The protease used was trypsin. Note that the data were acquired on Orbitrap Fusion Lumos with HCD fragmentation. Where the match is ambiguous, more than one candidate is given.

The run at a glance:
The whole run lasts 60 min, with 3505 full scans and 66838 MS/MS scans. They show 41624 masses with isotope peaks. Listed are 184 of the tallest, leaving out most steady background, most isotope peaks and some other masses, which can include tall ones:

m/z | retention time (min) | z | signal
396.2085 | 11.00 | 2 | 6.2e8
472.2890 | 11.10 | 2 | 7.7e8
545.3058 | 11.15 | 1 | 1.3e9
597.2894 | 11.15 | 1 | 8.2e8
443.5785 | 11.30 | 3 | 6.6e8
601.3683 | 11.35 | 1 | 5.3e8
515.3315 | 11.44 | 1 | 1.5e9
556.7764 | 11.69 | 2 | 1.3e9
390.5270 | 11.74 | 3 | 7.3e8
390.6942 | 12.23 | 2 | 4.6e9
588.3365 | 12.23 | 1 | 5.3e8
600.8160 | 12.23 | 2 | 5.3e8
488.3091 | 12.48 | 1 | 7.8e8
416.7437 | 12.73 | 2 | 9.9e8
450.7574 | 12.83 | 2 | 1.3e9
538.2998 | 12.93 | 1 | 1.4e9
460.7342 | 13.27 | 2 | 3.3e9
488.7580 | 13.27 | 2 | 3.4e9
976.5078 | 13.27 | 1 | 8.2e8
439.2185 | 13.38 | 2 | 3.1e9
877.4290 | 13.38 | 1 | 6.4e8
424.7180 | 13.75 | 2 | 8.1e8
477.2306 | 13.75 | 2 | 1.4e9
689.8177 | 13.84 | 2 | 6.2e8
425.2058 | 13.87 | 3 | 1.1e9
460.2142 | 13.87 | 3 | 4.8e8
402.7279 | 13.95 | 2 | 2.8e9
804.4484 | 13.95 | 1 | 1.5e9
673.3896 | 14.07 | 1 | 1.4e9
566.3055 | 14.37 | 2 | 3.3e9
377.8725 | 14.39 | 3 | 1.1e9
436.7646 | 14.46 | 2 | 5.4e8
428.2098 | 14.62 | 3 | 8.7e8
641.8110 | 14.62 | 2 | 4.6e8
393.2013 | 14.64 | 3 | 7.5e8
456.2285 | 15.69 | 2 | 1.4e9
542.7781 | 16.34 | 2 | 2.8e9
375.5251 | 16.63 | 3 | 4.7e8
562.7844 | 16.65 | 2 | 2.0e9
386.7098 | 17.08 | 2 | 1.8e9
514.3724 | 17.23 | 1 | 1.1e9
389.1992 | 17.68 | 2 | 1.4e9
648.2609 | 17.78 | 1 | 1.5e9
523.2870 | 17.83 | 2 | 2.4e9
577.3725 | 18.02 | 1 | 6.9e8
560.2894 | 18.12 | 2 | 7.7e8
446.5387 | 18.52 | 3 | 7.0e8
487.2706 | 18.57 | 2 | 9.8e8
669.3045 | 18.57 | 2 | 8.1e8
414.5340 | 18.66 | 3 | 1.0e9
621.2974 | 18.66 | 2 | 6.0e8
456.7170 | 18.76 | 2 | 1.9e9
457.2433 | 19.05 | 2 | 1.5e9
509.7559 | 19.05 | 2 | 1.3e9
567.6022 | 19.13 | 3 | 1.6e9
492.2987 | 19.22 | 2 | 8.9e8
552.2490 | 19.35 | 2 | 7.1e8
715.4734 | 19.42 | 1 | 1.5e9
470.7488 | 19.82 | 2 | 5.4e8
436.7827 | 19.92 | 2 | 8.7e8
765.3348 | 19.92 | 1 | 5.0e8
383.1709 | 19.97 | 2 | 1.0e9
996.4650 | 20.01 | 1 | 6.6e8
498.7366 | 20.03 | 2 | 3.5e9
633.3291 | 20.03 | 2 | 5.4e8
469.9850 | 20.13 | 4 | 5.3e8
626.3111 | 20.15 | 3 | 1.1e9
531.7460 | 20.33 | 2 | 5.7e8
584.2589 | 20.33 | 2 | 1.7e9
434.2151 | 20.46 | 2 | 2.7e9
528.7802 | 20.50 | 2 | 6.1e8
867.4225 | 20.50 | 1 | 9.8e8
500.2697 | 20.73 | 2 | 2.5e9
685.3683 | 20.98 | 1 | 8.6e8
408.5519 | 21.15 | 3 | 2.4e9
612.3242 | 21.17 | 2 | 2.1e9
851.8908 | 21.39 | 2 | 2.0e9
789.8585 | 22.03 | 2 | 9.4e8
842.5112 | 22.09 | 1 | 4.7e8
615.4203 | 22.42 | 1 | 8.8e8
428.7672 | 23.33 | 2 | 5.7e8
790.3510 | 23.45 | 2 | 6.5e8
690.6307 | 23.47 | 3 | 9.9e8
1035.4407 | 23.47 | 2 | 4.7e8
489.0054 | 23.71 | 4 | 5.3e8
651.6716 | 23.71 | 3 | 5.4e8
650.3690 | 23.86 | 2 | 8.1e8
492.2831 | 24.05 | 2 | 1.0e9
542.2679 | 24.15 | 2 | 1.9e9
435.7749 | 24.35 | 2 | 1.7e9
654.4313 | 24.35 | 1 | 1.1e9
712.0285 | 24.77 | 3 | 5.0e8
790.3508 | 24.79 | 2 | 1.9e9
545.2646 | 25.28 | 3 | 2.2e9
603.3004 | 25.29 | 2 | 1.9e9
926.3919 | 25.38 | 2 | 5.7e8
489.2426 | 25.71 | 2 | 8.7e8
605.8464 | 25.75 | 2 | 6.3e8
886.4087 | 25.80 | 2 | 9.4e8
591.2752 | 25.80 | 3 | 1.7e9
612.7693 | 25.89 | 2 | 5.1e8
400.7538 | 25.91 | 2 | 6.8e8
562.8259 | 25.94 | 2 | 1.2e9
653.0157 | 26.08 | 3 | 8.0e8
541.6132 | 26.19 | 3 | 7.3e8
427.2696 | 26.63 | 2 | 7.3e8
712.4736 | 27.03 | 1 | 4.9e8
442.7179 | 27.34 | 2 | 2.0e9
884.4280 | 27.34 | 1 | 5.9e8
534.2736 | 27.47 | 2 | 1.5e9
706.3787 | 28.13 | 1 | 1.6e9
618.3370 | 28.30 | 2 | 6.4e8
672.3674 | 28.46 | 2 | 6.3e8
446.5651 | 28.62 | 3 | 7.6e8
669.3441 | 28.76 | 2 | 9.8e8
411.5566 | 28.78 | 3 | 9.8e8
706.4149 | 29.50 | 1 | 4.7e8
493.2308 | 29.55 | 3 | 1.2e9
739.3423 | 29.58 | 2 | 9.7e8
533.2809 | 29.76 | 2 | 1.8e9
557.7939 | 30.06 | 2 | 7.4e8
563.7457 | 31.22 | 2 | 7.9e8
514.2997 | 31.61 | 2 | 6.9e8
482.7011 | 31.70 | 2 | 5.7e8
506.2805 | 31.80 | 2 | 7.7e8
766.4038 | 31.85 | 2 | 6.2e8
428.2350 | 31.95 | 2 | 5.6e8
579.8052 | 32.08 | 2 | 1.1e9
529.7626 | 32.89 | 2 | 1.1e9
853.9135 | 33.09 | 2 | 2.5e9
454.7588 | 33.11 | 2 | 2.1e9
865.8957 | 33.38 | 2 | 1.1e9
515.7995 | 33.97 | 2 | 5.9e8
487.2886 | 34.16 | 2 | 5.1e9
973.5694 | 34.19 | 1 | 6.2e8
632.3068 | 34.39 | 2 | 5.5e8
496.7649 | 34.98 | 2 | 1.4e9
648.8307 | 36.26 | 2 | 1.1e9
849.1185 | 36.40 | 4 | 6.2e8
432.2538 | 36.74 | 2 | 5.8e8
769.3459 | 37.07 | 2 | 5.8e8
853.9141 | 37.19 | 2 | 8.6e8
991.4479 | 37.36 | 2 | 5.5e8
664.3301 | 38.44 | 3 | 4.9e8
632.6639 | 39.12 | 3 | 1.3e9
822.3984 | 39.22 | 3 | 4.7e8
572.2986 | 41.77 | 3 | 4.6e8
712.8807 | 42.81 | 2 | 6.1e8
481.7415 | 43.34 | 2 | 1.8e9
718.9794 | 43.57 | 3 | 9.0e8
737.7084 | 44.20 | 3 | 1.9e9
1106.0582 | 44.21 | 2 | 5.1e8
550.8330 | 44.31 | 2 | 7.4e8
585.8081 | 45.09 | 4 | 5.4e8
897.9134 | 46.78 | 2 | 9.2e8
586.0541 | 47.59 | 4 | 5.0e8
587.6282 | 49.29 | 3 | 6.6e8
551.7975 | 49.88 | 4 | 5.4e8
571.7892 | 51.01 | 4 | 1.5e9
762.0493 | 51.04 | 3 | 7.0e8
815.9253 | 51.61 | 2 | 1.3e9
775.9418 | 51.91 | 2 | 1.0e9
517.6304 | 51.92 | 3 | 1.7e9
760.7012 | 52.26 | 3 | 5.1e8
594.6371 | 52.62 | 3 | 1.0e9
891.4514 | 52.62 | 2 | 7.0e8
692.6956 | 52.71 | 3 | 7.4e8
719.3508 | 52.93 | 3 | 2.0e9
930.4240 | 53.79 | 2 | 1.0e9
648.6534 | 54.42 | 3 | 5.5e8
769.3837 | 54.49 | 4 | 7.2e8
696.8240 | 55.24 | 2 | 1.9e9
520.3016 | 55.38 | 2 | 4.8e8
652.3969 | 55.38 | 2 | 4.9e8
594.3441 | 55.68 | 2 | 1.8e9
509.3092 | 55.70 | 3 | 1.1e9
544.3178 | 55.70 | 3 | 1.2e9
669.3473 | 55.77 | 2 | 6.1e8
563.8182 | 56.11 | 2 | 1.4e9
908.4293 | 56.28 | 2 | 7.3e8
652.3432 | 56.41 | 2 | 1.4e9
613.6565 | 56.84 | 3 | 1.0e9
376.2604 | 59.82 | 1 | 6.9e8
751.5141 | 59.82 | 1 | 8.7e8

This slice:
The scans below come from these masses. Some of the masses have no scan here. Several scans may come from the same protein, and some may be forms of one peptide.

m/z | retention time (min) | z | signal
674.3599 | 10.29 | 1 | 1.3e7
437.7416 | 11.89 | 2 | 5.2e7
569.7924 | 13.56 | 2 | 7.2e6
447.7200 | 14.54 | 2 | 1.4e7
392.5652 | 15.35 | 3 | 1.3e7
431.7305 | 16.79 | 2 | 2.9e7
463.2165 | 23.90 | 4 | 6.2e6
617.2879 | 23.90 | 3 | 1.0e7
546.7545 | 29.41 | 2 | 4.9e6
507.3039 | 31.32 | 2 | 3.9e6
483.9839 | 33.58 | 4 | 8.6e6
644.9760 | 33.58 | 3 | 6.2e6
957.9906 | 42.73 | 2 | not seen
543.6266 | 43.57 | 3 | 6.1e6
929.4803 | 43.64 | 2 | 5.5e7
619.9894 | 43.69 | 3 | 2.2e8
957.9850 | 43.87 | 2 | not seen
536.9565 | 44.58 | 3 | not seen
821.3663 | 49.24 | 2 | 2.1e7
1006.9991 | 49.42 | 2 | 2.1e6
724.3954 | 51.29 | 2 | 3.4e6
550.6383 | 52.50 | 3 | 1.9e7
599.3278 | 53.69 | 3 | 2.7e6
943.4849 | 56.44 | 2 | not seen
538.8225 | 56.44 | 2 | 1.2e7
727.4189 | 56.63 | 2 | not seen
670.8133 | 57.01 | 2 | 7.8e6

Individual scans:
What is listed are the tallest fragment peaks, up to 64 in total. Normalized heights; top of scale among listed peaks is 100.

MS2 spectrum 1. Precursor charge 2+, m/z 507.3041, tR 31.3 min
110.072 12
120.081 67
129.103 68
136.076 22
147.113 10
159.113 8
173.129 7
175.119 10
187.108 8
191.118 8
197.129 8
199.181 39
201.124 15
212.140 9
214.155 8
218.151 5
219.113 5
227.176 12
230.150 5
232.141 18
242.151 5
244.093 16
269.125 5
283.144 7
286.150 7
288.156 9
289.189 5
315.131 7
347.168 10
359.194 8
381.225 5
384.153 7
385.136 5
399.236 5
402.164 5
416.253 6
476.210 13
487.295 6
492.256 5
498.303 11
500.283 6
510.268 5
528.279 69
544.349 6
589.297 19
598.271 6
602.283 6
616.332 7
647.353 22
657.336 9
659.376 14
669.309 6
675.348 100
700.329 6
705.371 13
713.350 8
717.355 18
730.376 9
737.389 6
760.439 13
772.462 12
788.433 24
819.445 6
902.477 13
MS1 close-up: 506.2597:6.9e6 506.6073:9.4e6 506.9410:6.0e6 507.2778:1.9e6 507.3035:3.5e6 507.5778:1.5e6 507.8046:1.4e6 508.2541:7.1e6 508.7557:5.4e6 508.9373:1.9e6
Peak identities: 129.103: y(1)-H2O | 147.113: y(1) | 201.124: y(2)-NH3 | 214.155: a(2) | 218.151: y(2) | 242.151: b(2) | 289.189: y(3) | 498.303: parent-H2O²⁺ | 544.349: y(6) | 659.376: y(7) | 772.462: y(8)
Suggested sequence: QLLDAAIAAK
Confidence in the match: 0.90

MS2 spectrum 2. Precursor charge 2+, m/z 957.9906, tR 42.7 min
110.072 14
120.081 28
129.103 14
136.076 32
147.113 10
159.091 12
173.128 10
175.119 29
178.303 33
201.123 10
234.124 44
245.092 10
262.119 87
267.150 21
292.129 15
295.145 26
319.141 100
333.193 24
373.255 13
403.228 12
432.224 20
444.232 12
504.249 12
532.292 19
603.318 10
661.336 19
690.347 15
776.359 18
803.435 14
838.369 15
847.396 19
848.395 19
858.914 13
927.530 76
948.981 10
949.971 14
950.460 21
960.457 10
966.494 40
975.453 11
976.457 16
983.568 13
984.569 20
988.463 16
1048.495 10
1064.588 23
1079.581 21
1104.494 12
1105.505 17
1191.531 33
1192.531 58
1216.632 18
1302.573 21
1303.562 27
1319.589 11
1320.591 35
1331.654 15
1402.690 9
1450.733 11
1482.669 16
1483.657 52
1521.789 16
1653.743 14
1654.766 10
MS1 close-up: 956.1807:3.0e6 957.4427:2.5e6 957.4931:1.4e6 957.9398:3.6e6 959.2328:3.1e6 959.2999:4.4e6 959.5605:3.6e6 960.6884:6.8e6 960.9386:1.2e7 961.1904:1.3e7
Peak identities: 110.072: Imm-H | 120.081: Imm-F | 175.119: y(1) | 267.150: a(2) | 295.145: b(2) | 373.255: y(3) | 927.530: y(8) | 948.981: parent-H2O²⁺ | 960.457: a(8) | 988.463: b(8) | 1064.588: y(9) | 1450.733: y(12)
Suggested sequence: FFVAD[Carbamidomethyl]DVHPQTLDVVR
Confidence in the match: 0.20
Also possible: FFVADD[Carbamidomethyl]VHPQTLDVVR (prob. 0.20)
Too few site-determining ions to place the modification firmly.

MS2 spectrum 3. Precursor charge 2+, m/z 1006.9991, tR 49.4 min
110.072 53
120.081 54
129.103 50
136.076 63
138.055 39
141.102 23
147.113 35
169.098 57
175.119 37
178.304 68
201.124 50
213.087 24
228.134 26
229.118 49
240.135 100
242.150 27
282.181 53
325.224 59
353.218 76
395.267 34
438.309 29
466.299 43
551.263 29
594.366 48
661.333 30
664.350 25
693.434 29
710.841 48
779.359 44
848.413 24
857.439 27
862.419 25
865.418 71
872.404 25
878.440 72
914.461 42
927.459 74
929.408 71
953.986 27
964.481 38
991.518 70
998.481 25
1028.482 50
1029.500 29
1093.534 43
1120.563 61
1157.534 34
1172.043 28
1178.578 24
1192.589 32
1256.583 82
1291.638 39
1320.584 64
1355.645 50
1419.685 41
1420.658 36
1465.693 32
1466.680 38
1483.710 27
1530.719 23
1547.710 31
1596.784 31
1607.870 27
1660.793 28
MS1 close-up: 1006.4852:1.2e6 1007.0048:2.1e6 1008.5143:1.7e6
Peak identities: 129.103: y(1)-H2O | 136.076: Imm-Y | 141.102: a(2) | 147.113: y(1) | 169.098: b(2) | 240.135: b(3) | 282.181: PAI internal | 325.224: a(4) | 353.218: b(4) | 395.267: PAIL internal | 438.309: a(5) | 466.299: b(5) | 594.366: b(6) | 693.434: b(7) | 878.440: y(16)-H2O²⁺ | 914.461: y(17)-NH3²⁺ | 929.408: y(9) | 964.481: y(10)-CH4SO | 998.481: parent-NH3²⁺ | 1028.482: y(10) | 1157.534: y(11) | 1256.583: y(12)-CH4SO | 1320.584: y(12) | 1483.710: y(14)-CH4SO | 1547.710: y(14) | 1660.793: y(15)
Suggested sequence: APAILQVYEVGTATM[Oxidation]M[Oxidation]ASK
Confidence in the match: 0.90

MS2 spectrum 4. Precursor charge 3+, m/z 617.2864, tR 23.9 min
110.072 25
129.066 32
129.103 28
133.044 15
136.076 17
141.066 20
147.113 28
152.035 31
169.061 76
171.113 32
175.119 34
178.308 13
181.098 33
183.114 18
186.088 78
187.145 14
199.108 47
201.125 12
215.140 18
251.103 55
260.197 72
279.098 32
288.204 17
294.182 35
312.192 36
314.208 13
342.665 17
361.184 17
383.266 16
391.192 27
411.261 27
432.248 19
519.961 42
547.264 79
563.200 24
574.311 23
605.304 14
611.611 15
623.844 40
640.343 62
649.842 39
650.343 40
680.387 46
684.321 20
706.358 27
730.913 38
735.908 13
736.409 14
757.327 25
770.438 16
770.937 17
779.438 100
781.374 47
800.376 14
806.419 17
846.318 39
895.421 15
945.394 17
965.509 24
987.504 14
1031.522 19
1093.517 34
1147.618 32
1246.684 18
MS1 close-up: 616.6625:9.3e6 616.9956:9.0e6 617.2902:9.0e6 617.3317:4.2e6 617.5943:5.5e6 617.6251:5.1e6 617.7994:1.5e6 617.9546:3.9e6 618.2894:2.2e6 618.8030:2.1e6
Peak identities: 110.072: Imm-H | 136.076: Imm-Y | 175.119: y(1) | 181.098: y(3)²⁺ | 251.103: a(2) | 279.098: b(2) | 342.665: y(5)²⁺ | 361.184: y(3) | 391.192: y(6)²⁺ | 547.264: y(4) | 611.611: parent-NH3³⁺ | 684.321: y(5) | 757.327: b(6) | 781.374: y(6) | 895.421: y(7) | 1093.517: y(9)
Suggested sequence: DYLNHNPTNPHWADR
Confidence in the match: 0.99

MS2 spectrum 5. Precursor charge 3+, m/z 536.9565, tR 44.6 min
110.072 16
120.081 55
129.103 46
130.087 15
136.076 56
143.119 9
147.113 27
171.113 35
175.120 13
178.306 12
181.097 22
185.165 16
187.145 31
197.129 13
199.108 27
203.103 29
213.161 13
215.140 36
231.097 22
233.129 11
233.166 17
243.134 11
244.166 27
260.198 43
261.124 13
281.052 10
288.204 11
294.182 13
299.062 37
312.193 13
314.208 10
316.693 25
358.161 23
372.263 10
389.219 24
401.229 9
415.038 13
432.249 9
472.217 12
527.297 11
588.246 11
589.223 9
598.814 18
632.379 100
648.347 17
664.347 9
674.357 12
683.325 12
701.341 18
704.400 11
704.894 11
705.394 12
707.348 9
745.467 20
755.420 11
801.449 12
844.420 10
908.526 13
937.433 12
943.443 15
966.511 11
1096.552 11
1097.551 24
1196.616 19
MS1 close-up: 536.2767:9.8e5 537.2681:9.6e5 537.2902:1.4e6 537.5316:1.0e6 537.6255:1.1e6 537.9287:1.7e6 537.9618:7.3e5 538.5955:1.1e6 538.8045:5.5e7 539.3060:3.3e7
Peak identities: 129.103: y(1)-H2O | 130.087: y(1)-NH3 | 136.076: Imm-Y | 147.113: y(1) | 203.103: a(2) | 231.097: b(2) | 244.166: y(2) | 316.693: y(5)²⁺ | 358.161: LED internal | 372.263: y(3) | 389.219: PYK internal | 588.246: b(5) | 632.379: y(5) | 683.325: b(6)-H2O | 701.341: b(6) | 745.467: y(6) | 908.526: y(7)
Suggested sequence: TELEDLYLPYKPK
Confidence in the match: 0.99

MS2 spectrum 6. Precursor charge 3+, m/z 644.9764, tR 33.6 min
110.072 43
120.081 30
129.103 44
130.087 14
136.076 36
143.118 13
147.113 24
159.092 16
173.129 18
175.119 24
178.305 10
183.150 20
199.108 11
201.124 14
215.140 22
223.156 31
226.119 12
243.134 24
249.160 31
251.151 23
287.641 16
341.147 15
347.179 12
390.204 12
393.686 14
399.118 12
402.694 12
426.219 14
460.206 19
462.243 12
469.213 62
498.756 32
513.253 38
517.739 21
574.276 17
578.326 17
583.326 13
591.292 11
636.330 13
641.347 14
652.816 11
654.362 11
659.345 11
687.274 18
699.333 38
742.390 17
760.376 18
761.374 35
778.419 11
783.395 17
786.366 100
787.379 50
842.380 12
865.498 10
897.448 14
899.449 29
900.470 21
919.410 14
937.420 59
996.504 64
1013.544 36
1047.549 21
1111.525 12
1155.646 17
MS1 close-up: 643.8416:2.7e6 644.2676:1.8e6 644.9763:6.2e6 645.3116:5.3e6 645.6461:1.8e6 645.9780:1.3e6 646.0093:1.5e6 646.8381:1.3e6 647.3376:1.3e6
Peak identities: 110.072: Imm-H | 120.081: Imm-F | 159.092: Imm-W | 173.129: LS-CO internal | 175.119: y(1) | 201.124: LS internal | 223.156: a(2) | 251.151: b(2) | 287.641: b(5)²⁺ | 393.686: y(6)²⁺ | 402.694: b(7)-H2O²⁺ | 426.219: y(3) | 460.206: b(8)-H2O²⁺ | 469.213: b(8)²⁺ | 498.756: y(8)²⁺ | 513.253: y(4) | 517.739: b(9)²⁺ | 574.276: b(5) | 699.333: y(5) | 786.366: y(6) | 899.449: y(7) | 919.410: b(8)-H2O | 937.420: b(8) | 996.504: y(8) | 1111.525: y(9)
Suggested sequence: HIAHDFTDPLSWSHNR
Confidence in the match: 0.99

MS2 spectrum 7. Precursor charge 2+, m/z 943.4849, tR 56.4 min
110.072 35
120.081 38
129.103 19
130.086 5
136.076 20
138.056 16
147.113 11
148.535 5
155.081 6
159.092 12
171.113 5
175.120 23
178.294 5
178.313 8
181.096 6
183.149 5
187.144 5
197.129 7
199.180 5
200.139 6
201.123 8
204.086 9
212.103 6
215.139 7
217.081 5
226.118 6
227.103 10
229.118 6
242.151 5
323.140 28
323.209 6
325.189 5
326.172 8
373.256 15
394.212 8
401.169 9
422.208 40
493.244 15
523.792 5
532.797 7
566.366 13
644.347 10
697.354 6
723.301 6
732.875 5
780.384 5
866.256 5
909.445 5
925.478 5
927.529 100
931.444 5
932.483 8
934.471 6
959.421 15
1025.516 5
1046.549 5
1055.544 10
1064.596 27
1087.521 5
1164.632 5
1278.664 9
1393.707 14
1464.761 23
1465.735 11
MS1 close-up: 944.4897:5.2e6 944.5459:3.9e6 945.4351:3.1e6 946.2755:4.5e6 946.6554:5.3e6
Peak identities: 110.072: Imm-H | 120.081: Imm-F | 171.113: VA internal | 175.120: y(1) | 187.144: TL-CO internal | 197.129: TL-H2O internal | 201.123: LD-CO internal | 215.139: TL internal | 226.118: PQ internal | 229.118: LD internal | 323.140: b(2) | 373.256: y(3) | 394.212: a(3) | 401.169: VADD internal | 422.208: b(3) | 493.244: b(4) | 523.792: y(9)-H2O²⁺ | 532.797: y(9)²⁺ | 697.354: y(12)²⁺ | 723.301: b(6) | 732.875: y(13)²⁺ | 927.529: y(8) | 934.471: parent-H2O²⁺ | 959.421: b(8) | 1064.596: y(9) | 1278.664: y(11) | 1393.707: y(12) | 1464.761: y(13)
Suggested sequence: [Formyl]-FFVADDVHPQTLDVVR
Confidence in the match: 0.85

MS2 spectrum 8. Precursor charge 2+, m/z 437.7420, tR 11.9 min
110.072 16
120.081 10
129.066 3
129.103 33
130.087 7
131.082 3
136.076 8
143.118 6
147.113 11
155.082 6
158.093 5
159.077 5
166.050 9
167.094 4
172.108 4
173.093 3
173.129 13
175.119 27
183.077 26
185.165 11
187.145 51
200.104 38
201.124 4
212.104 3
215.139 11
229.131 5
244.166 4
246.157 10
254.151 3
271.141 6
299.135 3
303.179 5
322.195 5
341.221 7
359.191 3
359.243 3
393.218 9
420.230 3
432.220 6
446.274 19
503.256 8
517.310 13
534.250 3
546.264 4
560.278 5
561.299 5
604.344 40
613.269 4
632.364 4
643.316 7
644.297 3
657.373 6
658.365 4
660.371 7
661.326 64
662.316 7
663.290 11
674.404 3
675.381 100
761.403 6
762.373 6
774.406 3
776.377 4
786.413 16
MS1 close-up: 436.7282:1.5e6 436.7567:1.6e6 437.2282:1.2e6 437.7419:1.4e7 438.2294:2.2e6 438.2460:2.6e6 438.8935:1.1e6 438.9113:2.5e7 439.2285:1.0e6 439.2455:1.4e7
Peak identities: 131.082: AS-CO internal | 158.093: y(1)-NH3 | 159.077: AS internal | 172.108: a(2) | 173.129: SI-CO internal | 175.119: y(1) | 183.077: b(2)-NH3 | 200.104: b(2) | 201.124: SI internal | 229.131: y(2)-NH3 | 246.157: y(2) | 271.141: b(3) | 359.243: y(3) | 393.218: y(8)-H2O²⁺ | 446.274: y(4) | 517.310: y(5) | 604.344: y(6) | 657.373: y(7)-H2O | 675.381: y(7) | 786.413: y(8)-NH3
Suggested sequence: AQASASIAR
Confidence in the match: 0.99

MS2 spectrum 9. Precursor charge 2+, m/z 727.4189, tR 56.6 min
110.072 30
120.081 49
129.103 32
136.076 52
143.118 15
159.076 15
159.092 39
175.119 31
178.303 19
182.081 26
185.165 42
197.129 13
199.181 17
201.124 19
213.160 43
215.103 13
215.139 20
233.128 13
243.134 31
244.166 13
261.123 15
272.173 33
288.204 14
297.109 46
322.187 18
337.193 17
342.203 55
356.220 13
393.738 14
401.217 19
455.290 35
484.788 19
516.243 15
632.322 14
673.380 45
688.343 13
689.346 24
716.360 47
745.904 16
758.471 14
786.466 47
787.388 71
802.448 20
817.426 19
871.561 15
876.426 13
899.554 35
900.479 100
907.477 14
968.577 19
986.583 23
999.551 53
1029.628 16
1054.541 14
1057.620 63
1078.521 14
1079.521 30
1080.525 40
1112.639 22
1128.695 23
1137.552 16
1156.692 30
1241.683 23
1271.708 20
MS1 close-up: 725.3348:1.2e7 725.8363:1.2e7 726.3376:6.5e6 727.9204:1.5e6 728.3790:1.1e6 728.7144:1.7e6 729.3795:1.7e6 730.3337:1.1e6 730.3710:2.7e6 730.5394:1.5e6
Peak identities: 175.119: y(1) | 185.165: a(2) | 213.160: b(2) | 272.173: y(2) | 342.203: b(3) | 356.220: LEL internal | 401.217: y(3) | 455.290: b(4) | 516.243: y(4) | 716.360: y(6) | 900.479: y(8) | 999.551: y(9) | 1112.639: y(10) | 1241.683: y(11)
Suggested sequence: VLELVLASLDEPR
Confidence in the match: 0.99

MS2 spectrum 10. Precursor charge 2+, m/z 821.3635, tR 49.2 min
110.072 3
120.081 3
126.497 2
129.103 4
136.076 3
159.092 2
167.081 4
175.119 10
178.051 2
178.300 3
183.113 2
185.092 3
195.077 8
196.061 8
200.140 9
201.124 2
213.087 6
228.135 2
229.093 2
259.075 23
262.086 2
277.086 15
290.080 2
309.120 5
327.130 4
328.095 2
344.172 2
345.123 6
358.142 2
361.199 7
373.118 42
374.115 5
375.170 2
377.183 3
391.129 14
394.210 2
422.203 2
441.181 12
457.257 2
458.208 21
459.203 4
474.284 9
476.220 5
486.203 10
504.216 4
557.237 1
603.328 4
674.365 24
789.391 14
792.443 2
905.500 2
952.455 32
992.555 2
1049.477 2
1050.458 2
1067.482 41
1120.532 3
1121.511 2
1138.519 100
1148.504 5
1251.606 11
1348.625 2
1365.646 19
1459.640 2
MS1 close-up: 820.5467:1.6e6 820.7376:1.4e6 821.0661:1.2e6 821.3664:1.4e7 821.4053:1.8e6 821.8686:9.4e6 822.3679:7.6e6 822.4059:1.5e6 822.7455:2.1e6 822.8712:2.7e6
Peak identities: 136.076: Imm-Y | 159.092: Imm-W | 175.119: y(1) | 200.140: NI-CO internal | 213.087: b(2)-CH4SO | 228.135: NI internal | 259.075: b(2)-H2O | 262.086: M[Oxidation]N internal | 277.086: b(2) | 327.130: b(3)-CH4SO | 344.172: y(2)-NH3 | 361.199: y(2) | 373.118: b(3)-H2O | 375.170: M[Oxidation]NI internal | 391.129: b(3) | 457.257: y(3)-NH3 | 474.284: y(3) | 476.220: a(4) | 486.203: b(4)-H2O | 504.216: b(4) | 557.237: b(5)-H2O | 603.328: y(4) | 674.365: y(5) | 789.391: y(6) | 952.455: y(7) | 1049.477: y(8)-H2O | 1050.458: y(8)-NH3 | 1067.482: y(8) | 1138.519: y(9) | 1251.606: y(10) | 1348.625: y(11)-NH3 | 1365.646: y(11)
Suggested sequence: EM[Oxidation]NIADYDAELWR
Confidence in the match: 0.99

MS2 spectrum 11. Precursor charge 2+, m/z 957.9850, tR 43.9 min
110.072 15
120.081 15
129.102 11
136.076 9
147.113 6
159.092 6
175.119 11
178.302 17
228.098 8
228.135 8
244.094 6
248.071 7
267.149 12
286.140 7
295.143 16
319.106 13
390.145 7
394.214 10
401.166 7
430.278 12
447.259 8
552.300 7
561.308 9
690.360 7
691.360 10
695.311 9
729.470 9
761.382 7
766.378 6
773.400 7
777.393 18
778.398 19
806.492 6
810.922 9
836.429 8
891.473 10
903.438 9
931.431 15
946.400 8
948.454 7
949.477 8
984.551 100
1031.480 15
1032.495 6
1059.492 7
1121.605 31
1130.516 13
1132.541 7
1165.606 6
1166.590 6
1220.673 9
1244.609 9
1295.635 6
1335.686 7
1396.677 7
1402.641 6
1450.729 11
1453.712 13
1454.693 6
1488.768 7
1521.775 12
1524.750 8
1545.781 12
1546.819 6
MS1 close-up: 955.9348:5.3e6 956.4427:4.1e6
Peak identities: no ion series assigned
Suggested sequence: no confident match

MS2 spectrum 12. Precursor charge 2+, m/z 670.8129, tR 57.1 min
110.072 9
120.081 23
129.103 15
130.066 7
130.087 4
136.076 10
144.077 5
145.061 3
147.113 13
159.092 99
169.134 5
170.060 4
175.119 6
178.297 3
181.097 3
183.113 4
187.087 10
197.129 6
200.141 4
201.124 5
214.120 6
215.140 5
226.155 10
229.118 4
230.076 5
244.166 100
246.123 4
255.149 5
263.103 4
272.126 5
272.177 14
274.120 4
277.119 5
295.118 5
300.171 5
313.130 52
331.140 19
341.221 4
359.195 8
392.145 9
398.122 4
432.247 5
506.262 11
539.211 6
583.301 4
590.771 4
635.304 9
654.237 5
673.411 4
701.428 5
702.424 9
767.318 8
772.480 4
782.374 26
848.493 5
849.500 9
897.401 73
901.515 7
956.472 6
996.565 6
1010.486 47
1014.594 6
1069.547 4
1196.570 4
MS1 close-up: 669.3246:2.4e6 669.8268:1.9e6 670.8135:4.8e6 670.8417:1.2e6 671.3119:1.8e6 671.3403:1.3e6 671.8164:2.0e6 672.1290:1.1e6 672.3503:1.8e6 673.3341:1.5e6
Peak identities: 120.081: Imm-F | 129.103: y(1)-H2O | 130.087: y(1)-NH3 | 145.061: b(2) | 147.113: y(1) | 159.092: Imm-W | 201.124: LD-CO internal | 226.155: y(2)-H2O | 229.118: LD internal | 244.166: y(2) | 246.123: SW-CO internal | 263.103: DF internal | 272.177: WL-CO internal | 274.120: SW internal | 277.119: FE internal | 300.171: WL internal | 313.130: b(3)-H2O | 331.140: b(3) | 359.195: y(3) | 392.145: DFE internal | 506.262: y(4) | 539.211: DFEF internal | 635.304: y(5) | 782.374: y(6) | 897.401: y(7) | 1010.486: y(8) | 1196.570: y(9)
Suggested sequence: GSWLDFEFDPK
Confidence in the match: 0.99

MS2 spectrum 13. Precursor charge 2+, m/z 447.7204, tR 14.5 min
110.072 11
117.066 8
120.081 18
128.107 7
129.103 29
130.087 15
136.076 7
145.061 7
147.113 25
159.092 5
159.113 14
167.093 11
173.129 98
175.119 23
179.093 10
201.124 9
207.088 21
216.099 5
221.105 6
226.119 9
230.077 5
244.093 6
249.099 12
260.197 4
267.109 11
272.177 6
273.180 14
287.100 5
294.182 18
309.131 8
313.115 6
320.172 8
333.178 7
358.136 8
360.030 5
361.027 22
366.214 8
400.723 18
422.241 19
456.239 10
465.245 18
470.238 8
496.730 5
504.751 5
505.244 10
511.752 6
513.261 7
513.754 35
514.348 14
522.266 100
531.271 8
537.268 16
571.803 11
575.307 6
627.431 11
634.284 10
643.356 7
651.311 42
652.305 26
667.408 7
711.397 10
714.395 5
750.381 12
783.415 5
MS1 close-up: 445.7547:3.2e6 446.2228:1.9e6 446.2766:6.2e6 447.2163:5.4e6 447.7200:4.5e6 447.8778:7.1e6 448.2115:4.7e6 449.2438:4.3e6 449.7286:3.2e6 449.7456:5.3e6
Peak identities: 117.066: a(2) | 120.081: Imm-F | 129.103: y(1)-H2O | 130.087: y(1)-NH3 | 145.061: b(2) | 147.113: y(1) | 226.119: b(3)-H2O | 244.093: N[Deamidated]GA internal | 287.100: NN[Deamidated]G internal | 294.182: y(2) | 358.136: NN[Deamidated]GA internal | 422.241: y(4) | 537.268: y(5) | 634.284: y(6)-NH3 | 651.311: y(6) | 750.381: y(7)
Suggested sequence: GSVNN[Deamidated]GAFK
Confidence in the match: 0.99

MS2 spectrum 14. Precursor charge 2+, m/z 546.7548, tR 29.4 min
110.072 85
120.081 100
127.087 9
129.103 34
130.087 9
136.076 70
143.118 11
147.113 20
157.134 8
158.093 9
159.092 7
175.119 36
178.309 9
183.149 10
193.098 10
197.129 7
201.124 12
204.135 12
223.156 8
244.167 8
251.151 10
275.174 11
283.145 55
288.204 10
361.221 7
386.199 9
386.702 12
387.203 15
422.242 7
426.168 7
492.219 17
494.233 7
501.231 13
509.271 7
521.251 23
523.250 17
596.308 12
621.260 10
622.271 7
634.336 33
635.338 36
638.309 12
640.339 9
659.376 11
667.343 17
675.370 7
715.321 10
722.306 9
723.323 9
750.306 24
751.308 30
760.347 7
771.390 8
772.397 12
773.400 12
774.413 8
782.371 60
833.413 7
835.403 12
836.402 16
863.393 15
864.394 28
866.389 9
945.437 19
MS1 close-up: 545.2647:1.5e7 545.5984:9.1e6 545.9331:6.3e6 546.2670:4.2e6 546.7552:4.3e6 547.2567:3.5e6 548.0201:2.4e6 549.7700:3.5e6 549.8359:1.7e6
Peak identities: 120.081: Imm-F | 129.103: y(1)-H2O | 130.087: y(1)-NH3 | 136.076: Imm-Y | 147.113: y(1) | 204.135: y(2) | 275.174: y(3) | 283.145: a(2) | 422.242: y(4) | 426.168: b(3) | 509.271: y(5) | 596.308: y(6) | 667.343: y(7) | 782.371: y(8) | 945.437: y(9)
Suggested sequence: FYDASSFAGK
Confidence in the match: 0.99
Probable second peptide in the scan: RYGDEELHLC[Carbamidomethyl]VSR [z=3] - 175.119: y(1) | 361.221: y(3) | 492.219: b(4) | 521.251: y(4) | 634.336: y(5) | 750.306: b(6) | 863.393: b(7)

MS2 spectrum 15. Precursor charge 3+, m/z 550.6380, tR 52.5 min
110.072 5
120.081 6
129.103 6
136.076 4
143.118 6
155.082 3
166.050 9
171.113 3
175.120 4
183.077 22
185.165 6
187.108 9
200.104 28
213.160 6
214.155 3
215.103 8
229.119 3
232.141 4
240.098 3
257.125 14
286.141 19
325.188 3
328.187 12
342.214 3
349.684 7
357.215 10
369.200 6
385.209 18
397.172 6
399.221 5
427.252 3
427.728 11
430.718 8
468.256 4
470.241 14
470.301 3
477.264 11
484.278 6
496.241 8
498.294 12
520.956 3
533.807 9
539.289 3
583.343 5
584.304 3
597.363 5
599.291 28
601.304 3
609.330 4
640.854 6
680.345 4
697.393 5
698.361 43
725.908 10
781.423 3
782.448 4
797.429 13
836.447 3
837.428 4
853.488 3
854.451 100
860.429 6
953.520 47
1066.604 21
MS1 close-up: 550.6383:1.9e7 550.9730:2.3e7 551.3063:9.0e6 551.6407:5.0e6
Peak identities: 110.072: Imm-H | 143.118: GL-CO internal | 171.113: GL internal | 175.120: y(1) | 183.077: b(2)-NH3 | 185.165: VL-CO internal | 187.108: N[Deamidated]V-CO internal | 200.104: b(2) | 213.160: VL internal | 215.103: N[Deamidated]V internal | 229.119: LN[Deamidated] internal | 232.141: y(2) | 240.098: b(3)-NH3 | 257.125: b(3) | 286.141: GLN[Deamidated] internal | 328.187: LN[Deamidated]V internal | 349.684: y(6)²⁺ | 369.200: y(3) | 385.209: GLN[Deamidated]V internal | 399.221: y(7)²⁺ | 427.728: y(8)²⁺ | 468.256: y(9)-H2O²⁺ | 477.264: y(9)²⁺ | 533.807: y(10)²⁺ | 583.343: y(11)²⁺ | 584.304: b(6) | 599.291: y(5) | 640.854: y(12)²⁺ | 680.345: y(6)-H2O | 697.393: b(7) | 698.361: y(6) | 725.908: y(14)²⁺ | 781.423: y(15)-NH3²⁺ | 797.429: y(7) | 836.447: b(9)-NH3 | 837.428: y(8)-NH3 | 853.488: b(9) | 854.451: y(8) | 953.520: y(9) | 1066.604: y(10)
Suggested sequence: AQGLN[Deamidated]VLVGVVETHGR
Confidence in the match: 0.99

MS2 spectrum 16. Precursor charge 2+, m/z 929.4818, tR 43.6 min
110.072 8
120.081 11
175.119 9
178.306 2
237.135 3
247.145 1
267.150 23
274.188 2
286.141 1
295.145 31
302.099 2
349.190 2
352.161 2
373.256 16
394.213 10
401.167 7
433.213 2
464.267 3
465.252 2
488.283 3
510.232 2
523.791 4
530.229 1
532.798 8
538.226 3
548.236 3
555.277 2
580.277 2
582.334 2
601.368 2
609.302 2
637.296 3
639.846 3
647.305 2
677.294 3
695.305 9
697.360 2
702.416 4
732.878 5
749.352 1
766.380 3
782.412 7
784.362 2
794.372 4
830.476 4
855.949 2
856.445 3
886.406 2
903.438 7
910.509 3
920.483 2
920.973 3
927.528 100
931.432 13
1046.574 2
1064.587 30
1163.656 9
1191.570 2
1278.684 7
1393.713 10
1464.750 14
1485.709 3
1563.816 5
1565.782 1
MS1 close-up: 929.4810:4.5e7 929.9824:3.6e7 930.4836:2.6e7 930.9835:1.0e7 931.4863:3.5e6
Against scan 7, the neutral mass is about 28.01 Da lighter. The peaks in common include that scan's y(8), y(9), y(9)²⁺, y(11), y(12), y(12)²⁺, y(13) and y(13)²⁺. Moved by the same mass: scan 7's b(6) to 695.305, b(8) to 931.432.
Peak identities: 110.072: Imm-H | 120.081: Imm-F | 175.119: y(1) | 237.135: VH internal | 247.145: FV internal | 267.150: a(2) | 274.188: y(2) | 286.141: VAD internal | 295.145: b(2) | 302.099: ADD internal | 352.161: DVH internal | 373.256: y(3) | 394.213: b(3) | 401.167: VADD internal | 464.267: y(8)²⁺ | 465.252: b(4) | 488.283: y(4) | 523.791: y(9)-H2O²⁺ | 532.798: y(9)²⁺ | 555.277: PQTLD internal | 580.277: b(5) | 582.334: y(10)²⁺ | 601.368: y(5) | 639.846: y(11)²⁺ | 677.294: b(6)-H2O | 695.305: b(6) | 697.360: y(12)²⁺ | 702.416: y(6) | 732.878: y(13)²⁺ | 766.380: a(7) | 782.412: y(14)²⁺ | 794.372: b(7) | 830.476: y(7) | 855.949: y(15)²⁺ | 856.445: y(15)²⁺ isotope | 903.438: a(8) | 910.509: y(8)-NH3 | 920.483: parent-H2O²⁺ | 920.973: parent-NH3²⁺ | 927.528: y(8) | 931.432: b(8) | 1046.574: y(9)-H2O | 1064.587: y(9) | 1163.656: y(10) | 1278.684: y(11) | 1393.713: y(12) | 1464.750: y(13) | 1485.709: b(13) | 1563.816: y(14)
Suggested sequence: FFVADDVHPQTLDVVR
Confidence in the match: 0.99

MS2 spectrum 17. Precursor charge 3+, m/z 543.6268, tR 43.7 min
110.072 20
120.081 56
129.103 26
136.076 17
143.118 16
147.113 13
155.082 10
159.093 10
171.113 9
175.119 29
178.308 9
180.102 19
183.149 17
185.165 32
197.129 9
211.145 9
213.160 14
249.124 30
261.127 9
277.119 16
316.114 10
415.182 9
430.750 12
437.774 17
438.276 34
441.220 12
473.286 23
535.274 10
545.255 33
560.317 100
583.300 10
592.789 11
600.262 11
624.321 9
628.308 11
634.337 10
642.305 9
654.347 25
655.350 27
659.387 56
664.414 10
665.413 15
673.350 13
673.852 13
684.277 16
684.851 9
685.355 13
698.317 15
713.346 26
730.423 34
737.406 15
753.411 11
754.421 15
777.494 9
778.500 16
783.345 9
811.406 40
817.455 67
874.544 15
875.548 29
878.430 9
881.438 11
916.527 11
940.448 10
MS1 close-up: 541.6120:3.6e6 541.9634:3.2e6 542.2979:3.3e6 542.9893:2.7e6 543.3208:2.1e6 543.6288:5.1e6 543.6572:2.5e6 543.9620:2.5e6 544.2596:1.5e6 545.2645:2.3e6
Peak identities: 175.119: y(1) | 185.165: a(2) | 213.160: b(2) | 316.114: DEA internal | 415.182: DEAV internal | 473.286: y(4) | 560.317: y(5) | 642.305: b(6) | 659.387: y(6) | 685.355: a(7) | 713.346: b(7) | 730.423: y(7) | 817.455: y(8) | 881.438: b(9)-H2O | 916.527: y(9)
Suggested sequence: VIGQDEAVSAVSNAIR
Confidence in the match: 0.99

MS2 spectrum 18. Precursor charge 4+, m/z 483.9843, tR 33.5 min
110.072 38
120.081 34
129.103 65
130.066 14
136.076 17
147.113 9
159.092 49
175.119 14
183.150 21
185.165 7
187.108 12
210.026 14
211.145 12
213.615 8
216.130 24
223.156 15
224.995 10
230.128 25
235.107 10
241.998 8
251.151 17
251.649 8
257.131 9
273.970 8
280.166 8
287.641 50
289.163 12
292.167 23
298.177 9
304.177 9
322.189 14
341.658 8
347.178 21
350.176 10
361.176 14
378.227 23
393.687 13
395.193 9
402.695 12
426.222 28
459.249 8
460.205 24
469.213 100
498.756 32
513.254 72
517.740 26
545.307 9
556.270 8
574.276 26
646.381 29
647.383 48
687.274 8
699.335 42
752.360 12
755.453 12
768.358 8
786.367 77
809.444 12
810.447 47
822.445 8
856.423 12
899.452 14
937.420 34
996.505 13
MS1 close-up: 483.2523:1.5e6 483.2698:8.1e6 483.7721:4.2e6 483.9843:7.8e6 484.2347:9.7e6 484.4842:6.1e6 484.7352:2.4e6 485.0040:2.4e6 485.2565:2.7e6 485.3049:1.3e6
The same neutral mass as scan 6, in a different charge state and at about the same time. The peaks in common include scan 6's y(3), y(4), y(5), y(6), y(6)²⁺, y(7), y(8) and y(8)²⁺.
Peak identities: 110.072: Imm-H | 120.081: Imm-F | 159.092: Imm-W | 175.119: y(1) | 183.150: PL-CO internal | 211.145: PL internal | 213.615: y(3)²⁺ | 223.156: a(2) | 230.128: b(4)²⁺ | 251.151: b(2) | 257.131: y(4)²⁺ | 280.166: PLS-H2O internal | 287.641: b(5)²⁺ | 289.163: y(2) | 298.177: PLS internal | 304.177: b(3)-H2O | 322.189: b(3) | 341.658: y(5)-NH3²⁺ | 361.176: b(6)²⁺ | 393.687: y(6)²⁺ | 402.695: b(7)-H2O²⁺ | 426.222: y(3) | 459.249: b(4) | 460.205: b(8)-H2O²⁺ | 469.213: b(8)²⁺ | 498.756: y(8)²⁺ | 513.254: y(4) | 517.740: b(9)²⁺ | 556.270: y(9)²⁺ | 574.276: b(5) | 699.335: y(5) | 768.358: y(6)-H2O | 786.367: y(6) | 899.452: y(7) | 937.420: b(8) | 996.505: y(8)
Suggested sequence: HIAHDFTDPLSWSHNR
Confidence in the match: 0.99

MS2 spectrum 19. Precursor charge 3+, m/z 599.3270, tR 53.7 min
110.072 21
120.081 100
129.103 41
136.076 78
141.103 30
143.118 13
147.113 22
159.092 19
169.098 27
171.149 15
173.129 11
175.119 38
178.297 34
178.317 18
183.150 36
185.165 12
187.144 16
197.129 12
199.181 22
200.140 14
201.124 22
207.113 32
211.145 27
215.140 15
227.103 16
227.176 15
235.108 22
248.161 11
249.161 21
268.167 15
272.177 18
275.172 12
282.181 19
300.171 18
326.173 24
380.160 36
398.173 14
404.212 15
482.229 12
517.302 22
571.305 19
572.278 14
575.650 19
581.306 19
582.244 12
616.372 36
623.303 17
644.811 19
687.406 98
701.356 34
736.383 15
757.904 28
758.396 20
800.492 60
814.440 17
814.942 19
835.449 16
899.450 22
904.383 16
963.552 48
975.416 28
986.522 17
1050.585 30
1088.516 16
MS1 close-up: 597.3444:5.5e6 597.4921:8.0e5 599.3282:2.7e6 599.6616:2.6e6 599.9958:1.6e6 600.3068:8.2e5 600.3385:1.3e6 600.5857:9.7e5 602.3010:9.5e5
Peak identities: no ion series assigned
Suggested sequence: unknown

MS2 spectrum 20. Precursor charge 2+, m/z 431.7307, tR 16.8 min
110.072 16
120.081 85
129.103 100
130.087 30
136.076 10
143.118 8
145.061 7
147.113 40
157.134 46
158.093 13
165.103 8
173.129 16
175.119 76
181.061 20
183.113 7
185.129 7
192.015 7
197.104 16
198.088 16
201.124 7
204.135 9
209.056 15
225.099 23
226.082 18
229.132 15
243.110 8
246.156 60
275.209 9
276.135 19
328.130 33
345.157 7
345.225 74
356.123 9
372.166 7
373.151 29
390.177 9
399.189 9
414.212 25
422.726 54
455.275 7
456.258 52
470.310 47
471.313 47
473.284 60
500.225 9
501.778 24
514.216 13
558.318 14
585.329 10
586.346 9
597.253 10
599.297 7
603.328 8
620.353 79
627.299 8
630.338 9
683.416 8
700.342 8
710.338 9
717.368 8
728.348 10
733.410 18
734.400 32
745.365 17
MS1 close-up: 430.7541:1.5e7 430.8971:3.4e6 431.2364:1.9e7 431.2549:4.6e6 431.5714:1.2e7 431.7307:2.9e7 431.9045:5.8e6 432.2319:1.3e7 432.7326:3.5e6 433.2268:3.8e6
Peak identities: 120.081: Imm-F | 158.093: y(1)-NH3 | 175.119: y(1) | 225.099: b(2)-H2O | 226.082: b(2)-NH3 | 229.132: y(2)-NH3 | 243.110: b(2) | 246.156: y(2) | 276.135: FQ internal | 345.225: y(3) | 372.166: b(3)-H2O | 373.151: b(3)-NH3 | 390.177: b(3) | 422.726: parent-H2O²⁺ | 455.275: y(4)-H2O | 456.258: y(4)-NH3 | 473.284: y(4) | 500.225: b(4)-H2O | 599.297: b(5)-H2O | 603.328: y(5)-NH3 | 620.353: y(5) | 717.368: y(6)-NH3 | 734.400: y(6)
Suggested sequence: QNFQVAR
Confidence in the match: 0.99

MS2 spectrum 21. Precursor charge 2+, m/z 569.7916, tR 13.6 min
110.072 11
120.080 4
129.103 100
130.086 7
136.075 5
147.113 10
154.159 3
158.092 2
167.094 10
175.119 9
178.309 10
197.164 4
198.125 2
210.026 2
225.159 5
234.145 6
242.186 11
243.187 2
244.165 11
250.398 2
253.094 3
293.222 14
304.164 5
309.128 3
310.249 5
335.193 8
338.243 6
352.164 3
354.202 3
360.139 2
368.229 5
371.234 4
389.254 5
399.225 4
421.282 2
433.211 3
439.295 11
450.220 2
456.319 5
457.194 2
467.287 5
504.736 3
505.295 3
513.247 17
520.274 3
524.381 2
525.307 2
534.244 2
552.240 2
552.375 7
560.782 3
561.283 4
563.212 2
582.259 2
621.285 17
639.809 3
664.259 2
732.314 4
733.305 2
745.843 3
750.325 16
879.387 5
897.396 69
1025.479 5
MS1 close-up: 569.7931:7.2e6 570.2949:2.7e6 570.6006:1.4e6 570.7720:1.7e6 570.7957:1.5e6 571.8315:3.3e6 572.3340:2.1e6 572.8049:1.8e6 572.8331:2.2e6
Peak identities: 120.080: Imm-F | 129.103: y(1)-H2O | 130.086: y(1)-NH3 | 147.113: y(1) | 225.159: b(2)-NH3 | 234.145: y(2) | 242.186: b(2) | 335.193: y(3) | 389.254: b(3) | 450.220: y(4) | 504.736: y(9)-NH3²⁺ | 513.247: y(9)²⁺ | 560.782: parent-H2O²⁺ | 561.283: parent-NH3²⁺ | 621.285: y(6) | 732.314: y(7)-H2O | 733.305: y(7)-NH3 | 750.325: y(7) | 879.387: y(8)-H2O | 897.396: y(8)
Suggested sequence: IKFEGNDTSK
Confidence in the match: 0.99

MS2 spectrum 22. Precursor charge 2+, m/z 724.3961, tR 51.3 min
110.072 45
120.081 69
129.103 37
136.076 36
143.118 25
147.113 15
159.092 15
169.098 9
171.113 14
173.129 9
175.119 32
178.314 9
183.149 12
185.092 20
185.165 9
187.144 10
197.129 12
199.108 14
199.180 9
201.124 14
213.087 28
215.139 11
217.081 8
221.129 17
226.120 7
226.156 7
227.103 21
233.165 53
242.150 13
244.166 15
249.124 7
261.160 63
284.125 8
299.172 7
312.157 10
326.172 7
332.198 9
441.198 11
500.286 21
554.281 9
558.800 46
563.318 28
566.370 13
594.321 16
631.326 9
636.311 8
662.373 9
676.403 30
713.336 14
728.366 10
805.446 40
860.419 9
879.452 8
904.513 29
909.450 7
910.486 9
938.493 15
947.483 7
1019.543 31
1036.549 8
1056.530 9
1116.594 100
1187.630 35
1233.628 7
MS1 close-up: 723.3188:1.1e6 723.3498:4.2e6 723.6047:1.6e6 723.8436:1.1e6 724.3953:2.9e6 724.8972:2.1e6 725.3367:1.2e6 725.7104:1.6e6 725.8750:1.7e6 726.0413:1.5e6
Peak identities: 120.081: Imm-F | 169.098: AP internal | 173.129: LS-CO internal | 175.119: y(1) | 185.092: PD-CO internal | 201.124: LS internal | 213.087: PD internal | 233.165: a(2) | 261.160: b(2) | 284.125: APD internal | 312.157: PDV internal | 332.198: b(3) | 441.198: PDVE internal | 554.281: PDVEL internal | 558.800: y(10)²⁺ | 563.318: y(5) | 594.321: y(11)²⁺ | 676.403: y(6) | 805.446: y(7) | 904.513: y(8) | 1019.543: y(9) | 1116.594: y(10) | 1187.630: y(11)
Suggested sequence: LFAPDVELSLSTR
Confidence in the match: 0.99

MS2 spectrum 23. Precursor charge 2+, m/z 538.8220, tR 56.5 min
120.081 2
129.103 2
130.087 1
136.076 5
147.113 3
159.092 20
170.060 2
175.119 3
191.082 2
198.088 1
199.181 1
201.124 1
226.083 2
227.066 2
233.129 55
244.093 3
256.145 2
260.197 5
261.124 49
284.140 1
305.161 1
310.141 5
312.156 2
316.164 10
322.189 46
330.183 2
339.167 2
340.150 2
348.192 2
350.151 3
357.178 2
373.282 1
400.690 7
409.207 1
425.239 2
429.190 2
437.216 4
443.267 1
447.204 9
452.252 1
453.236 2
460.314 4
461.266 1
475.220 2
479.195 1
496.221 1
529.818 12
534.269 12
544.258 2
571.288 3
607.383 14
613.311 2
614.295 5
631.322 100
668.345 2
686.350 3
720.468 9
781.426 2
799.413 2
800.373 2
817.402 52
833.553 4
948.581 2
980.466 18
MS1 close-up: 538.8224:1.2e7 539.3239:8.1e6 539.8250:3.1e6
Peak identities: 120.081: Imm-F | 129.103: y(1)-H2O | 130.087: y(1)-NH3 | 147.113: y(1) | 226.083: b(2)-H2O | 227.066: b(2)-NH3 | 244.093: b(2) | 260.197: y(2) | 339.167: b(3)-H2O | 340.150: b(3)-NH3 | 357.178: b(3) | 373.282: y(3) | 452.252: b(4)-H2O | 453.236: b(4)-NH3 | 460.314: y(4) | 529.818: parent-H2O²⁺ | 607.383: y(5) | 686.350: b(6)-H2O | 720.468: y(6) | 833.553: y(7) | 948.581: y(8)
Suggested sequence: QDIIFSILK
Confidence in the match: 0.90

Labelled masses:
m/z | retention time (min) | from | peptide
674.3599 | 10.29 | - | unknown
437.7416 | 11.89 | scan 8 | AQASASIAR
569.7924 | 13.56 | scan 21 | IKFEGNDTSK
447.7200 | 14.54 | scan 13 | GSVNN[Deamidated]GAFK
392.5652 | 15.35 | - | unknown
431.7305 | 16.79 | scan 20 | QNFQVAR
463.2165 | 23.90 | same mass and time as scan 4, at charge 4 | DYLNHNPTNPHWADR
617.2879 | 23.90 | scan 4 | DYLNHNPTNPHWADR
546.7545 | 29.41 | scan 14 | FYDASSFAGK
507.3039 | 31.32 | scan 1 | QLLDAAIAAK
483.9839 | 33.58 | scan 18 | HIAHDFTDPLSWSHNR
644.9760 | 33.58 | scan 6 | HIAHDFTDPLSWSHNR
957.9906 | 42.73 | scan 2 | FFVAD[Carbamidomethyl]DVHPQTLDVVR (only a guess)
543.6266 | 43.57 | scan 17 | VIGQDEAVSAVSNAIR
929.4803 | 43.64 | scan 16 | FFVADDVHPQTLDVVR
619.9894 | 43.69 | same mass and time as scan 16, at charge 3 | FFVADDVHPQTLDVVR
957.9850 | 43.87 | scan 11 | unknown
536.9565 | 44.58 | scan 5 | TELEDLYLPYKPK
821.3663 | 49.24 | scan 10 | EM[Oxidation]NIADYDAELWR
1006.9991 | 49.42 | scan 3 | APAILQVYEVGTATM[Oxidation]M[Oxidation]ASK
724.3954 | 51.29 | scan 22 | LFAPDVELSLSTR
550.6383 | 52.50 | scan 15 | AQGLN[Deamidated]VLVGVVETHGR
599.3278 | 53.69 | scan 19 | unknown
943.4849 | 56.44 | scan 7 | [Formyl]-FFVADDVHPQTLDVVR
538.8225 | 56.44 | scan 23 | QDIIFSILK
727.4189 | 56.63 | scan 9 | VLELVLASLDEPR
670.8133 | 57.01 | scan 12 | GSWLDFEFDPK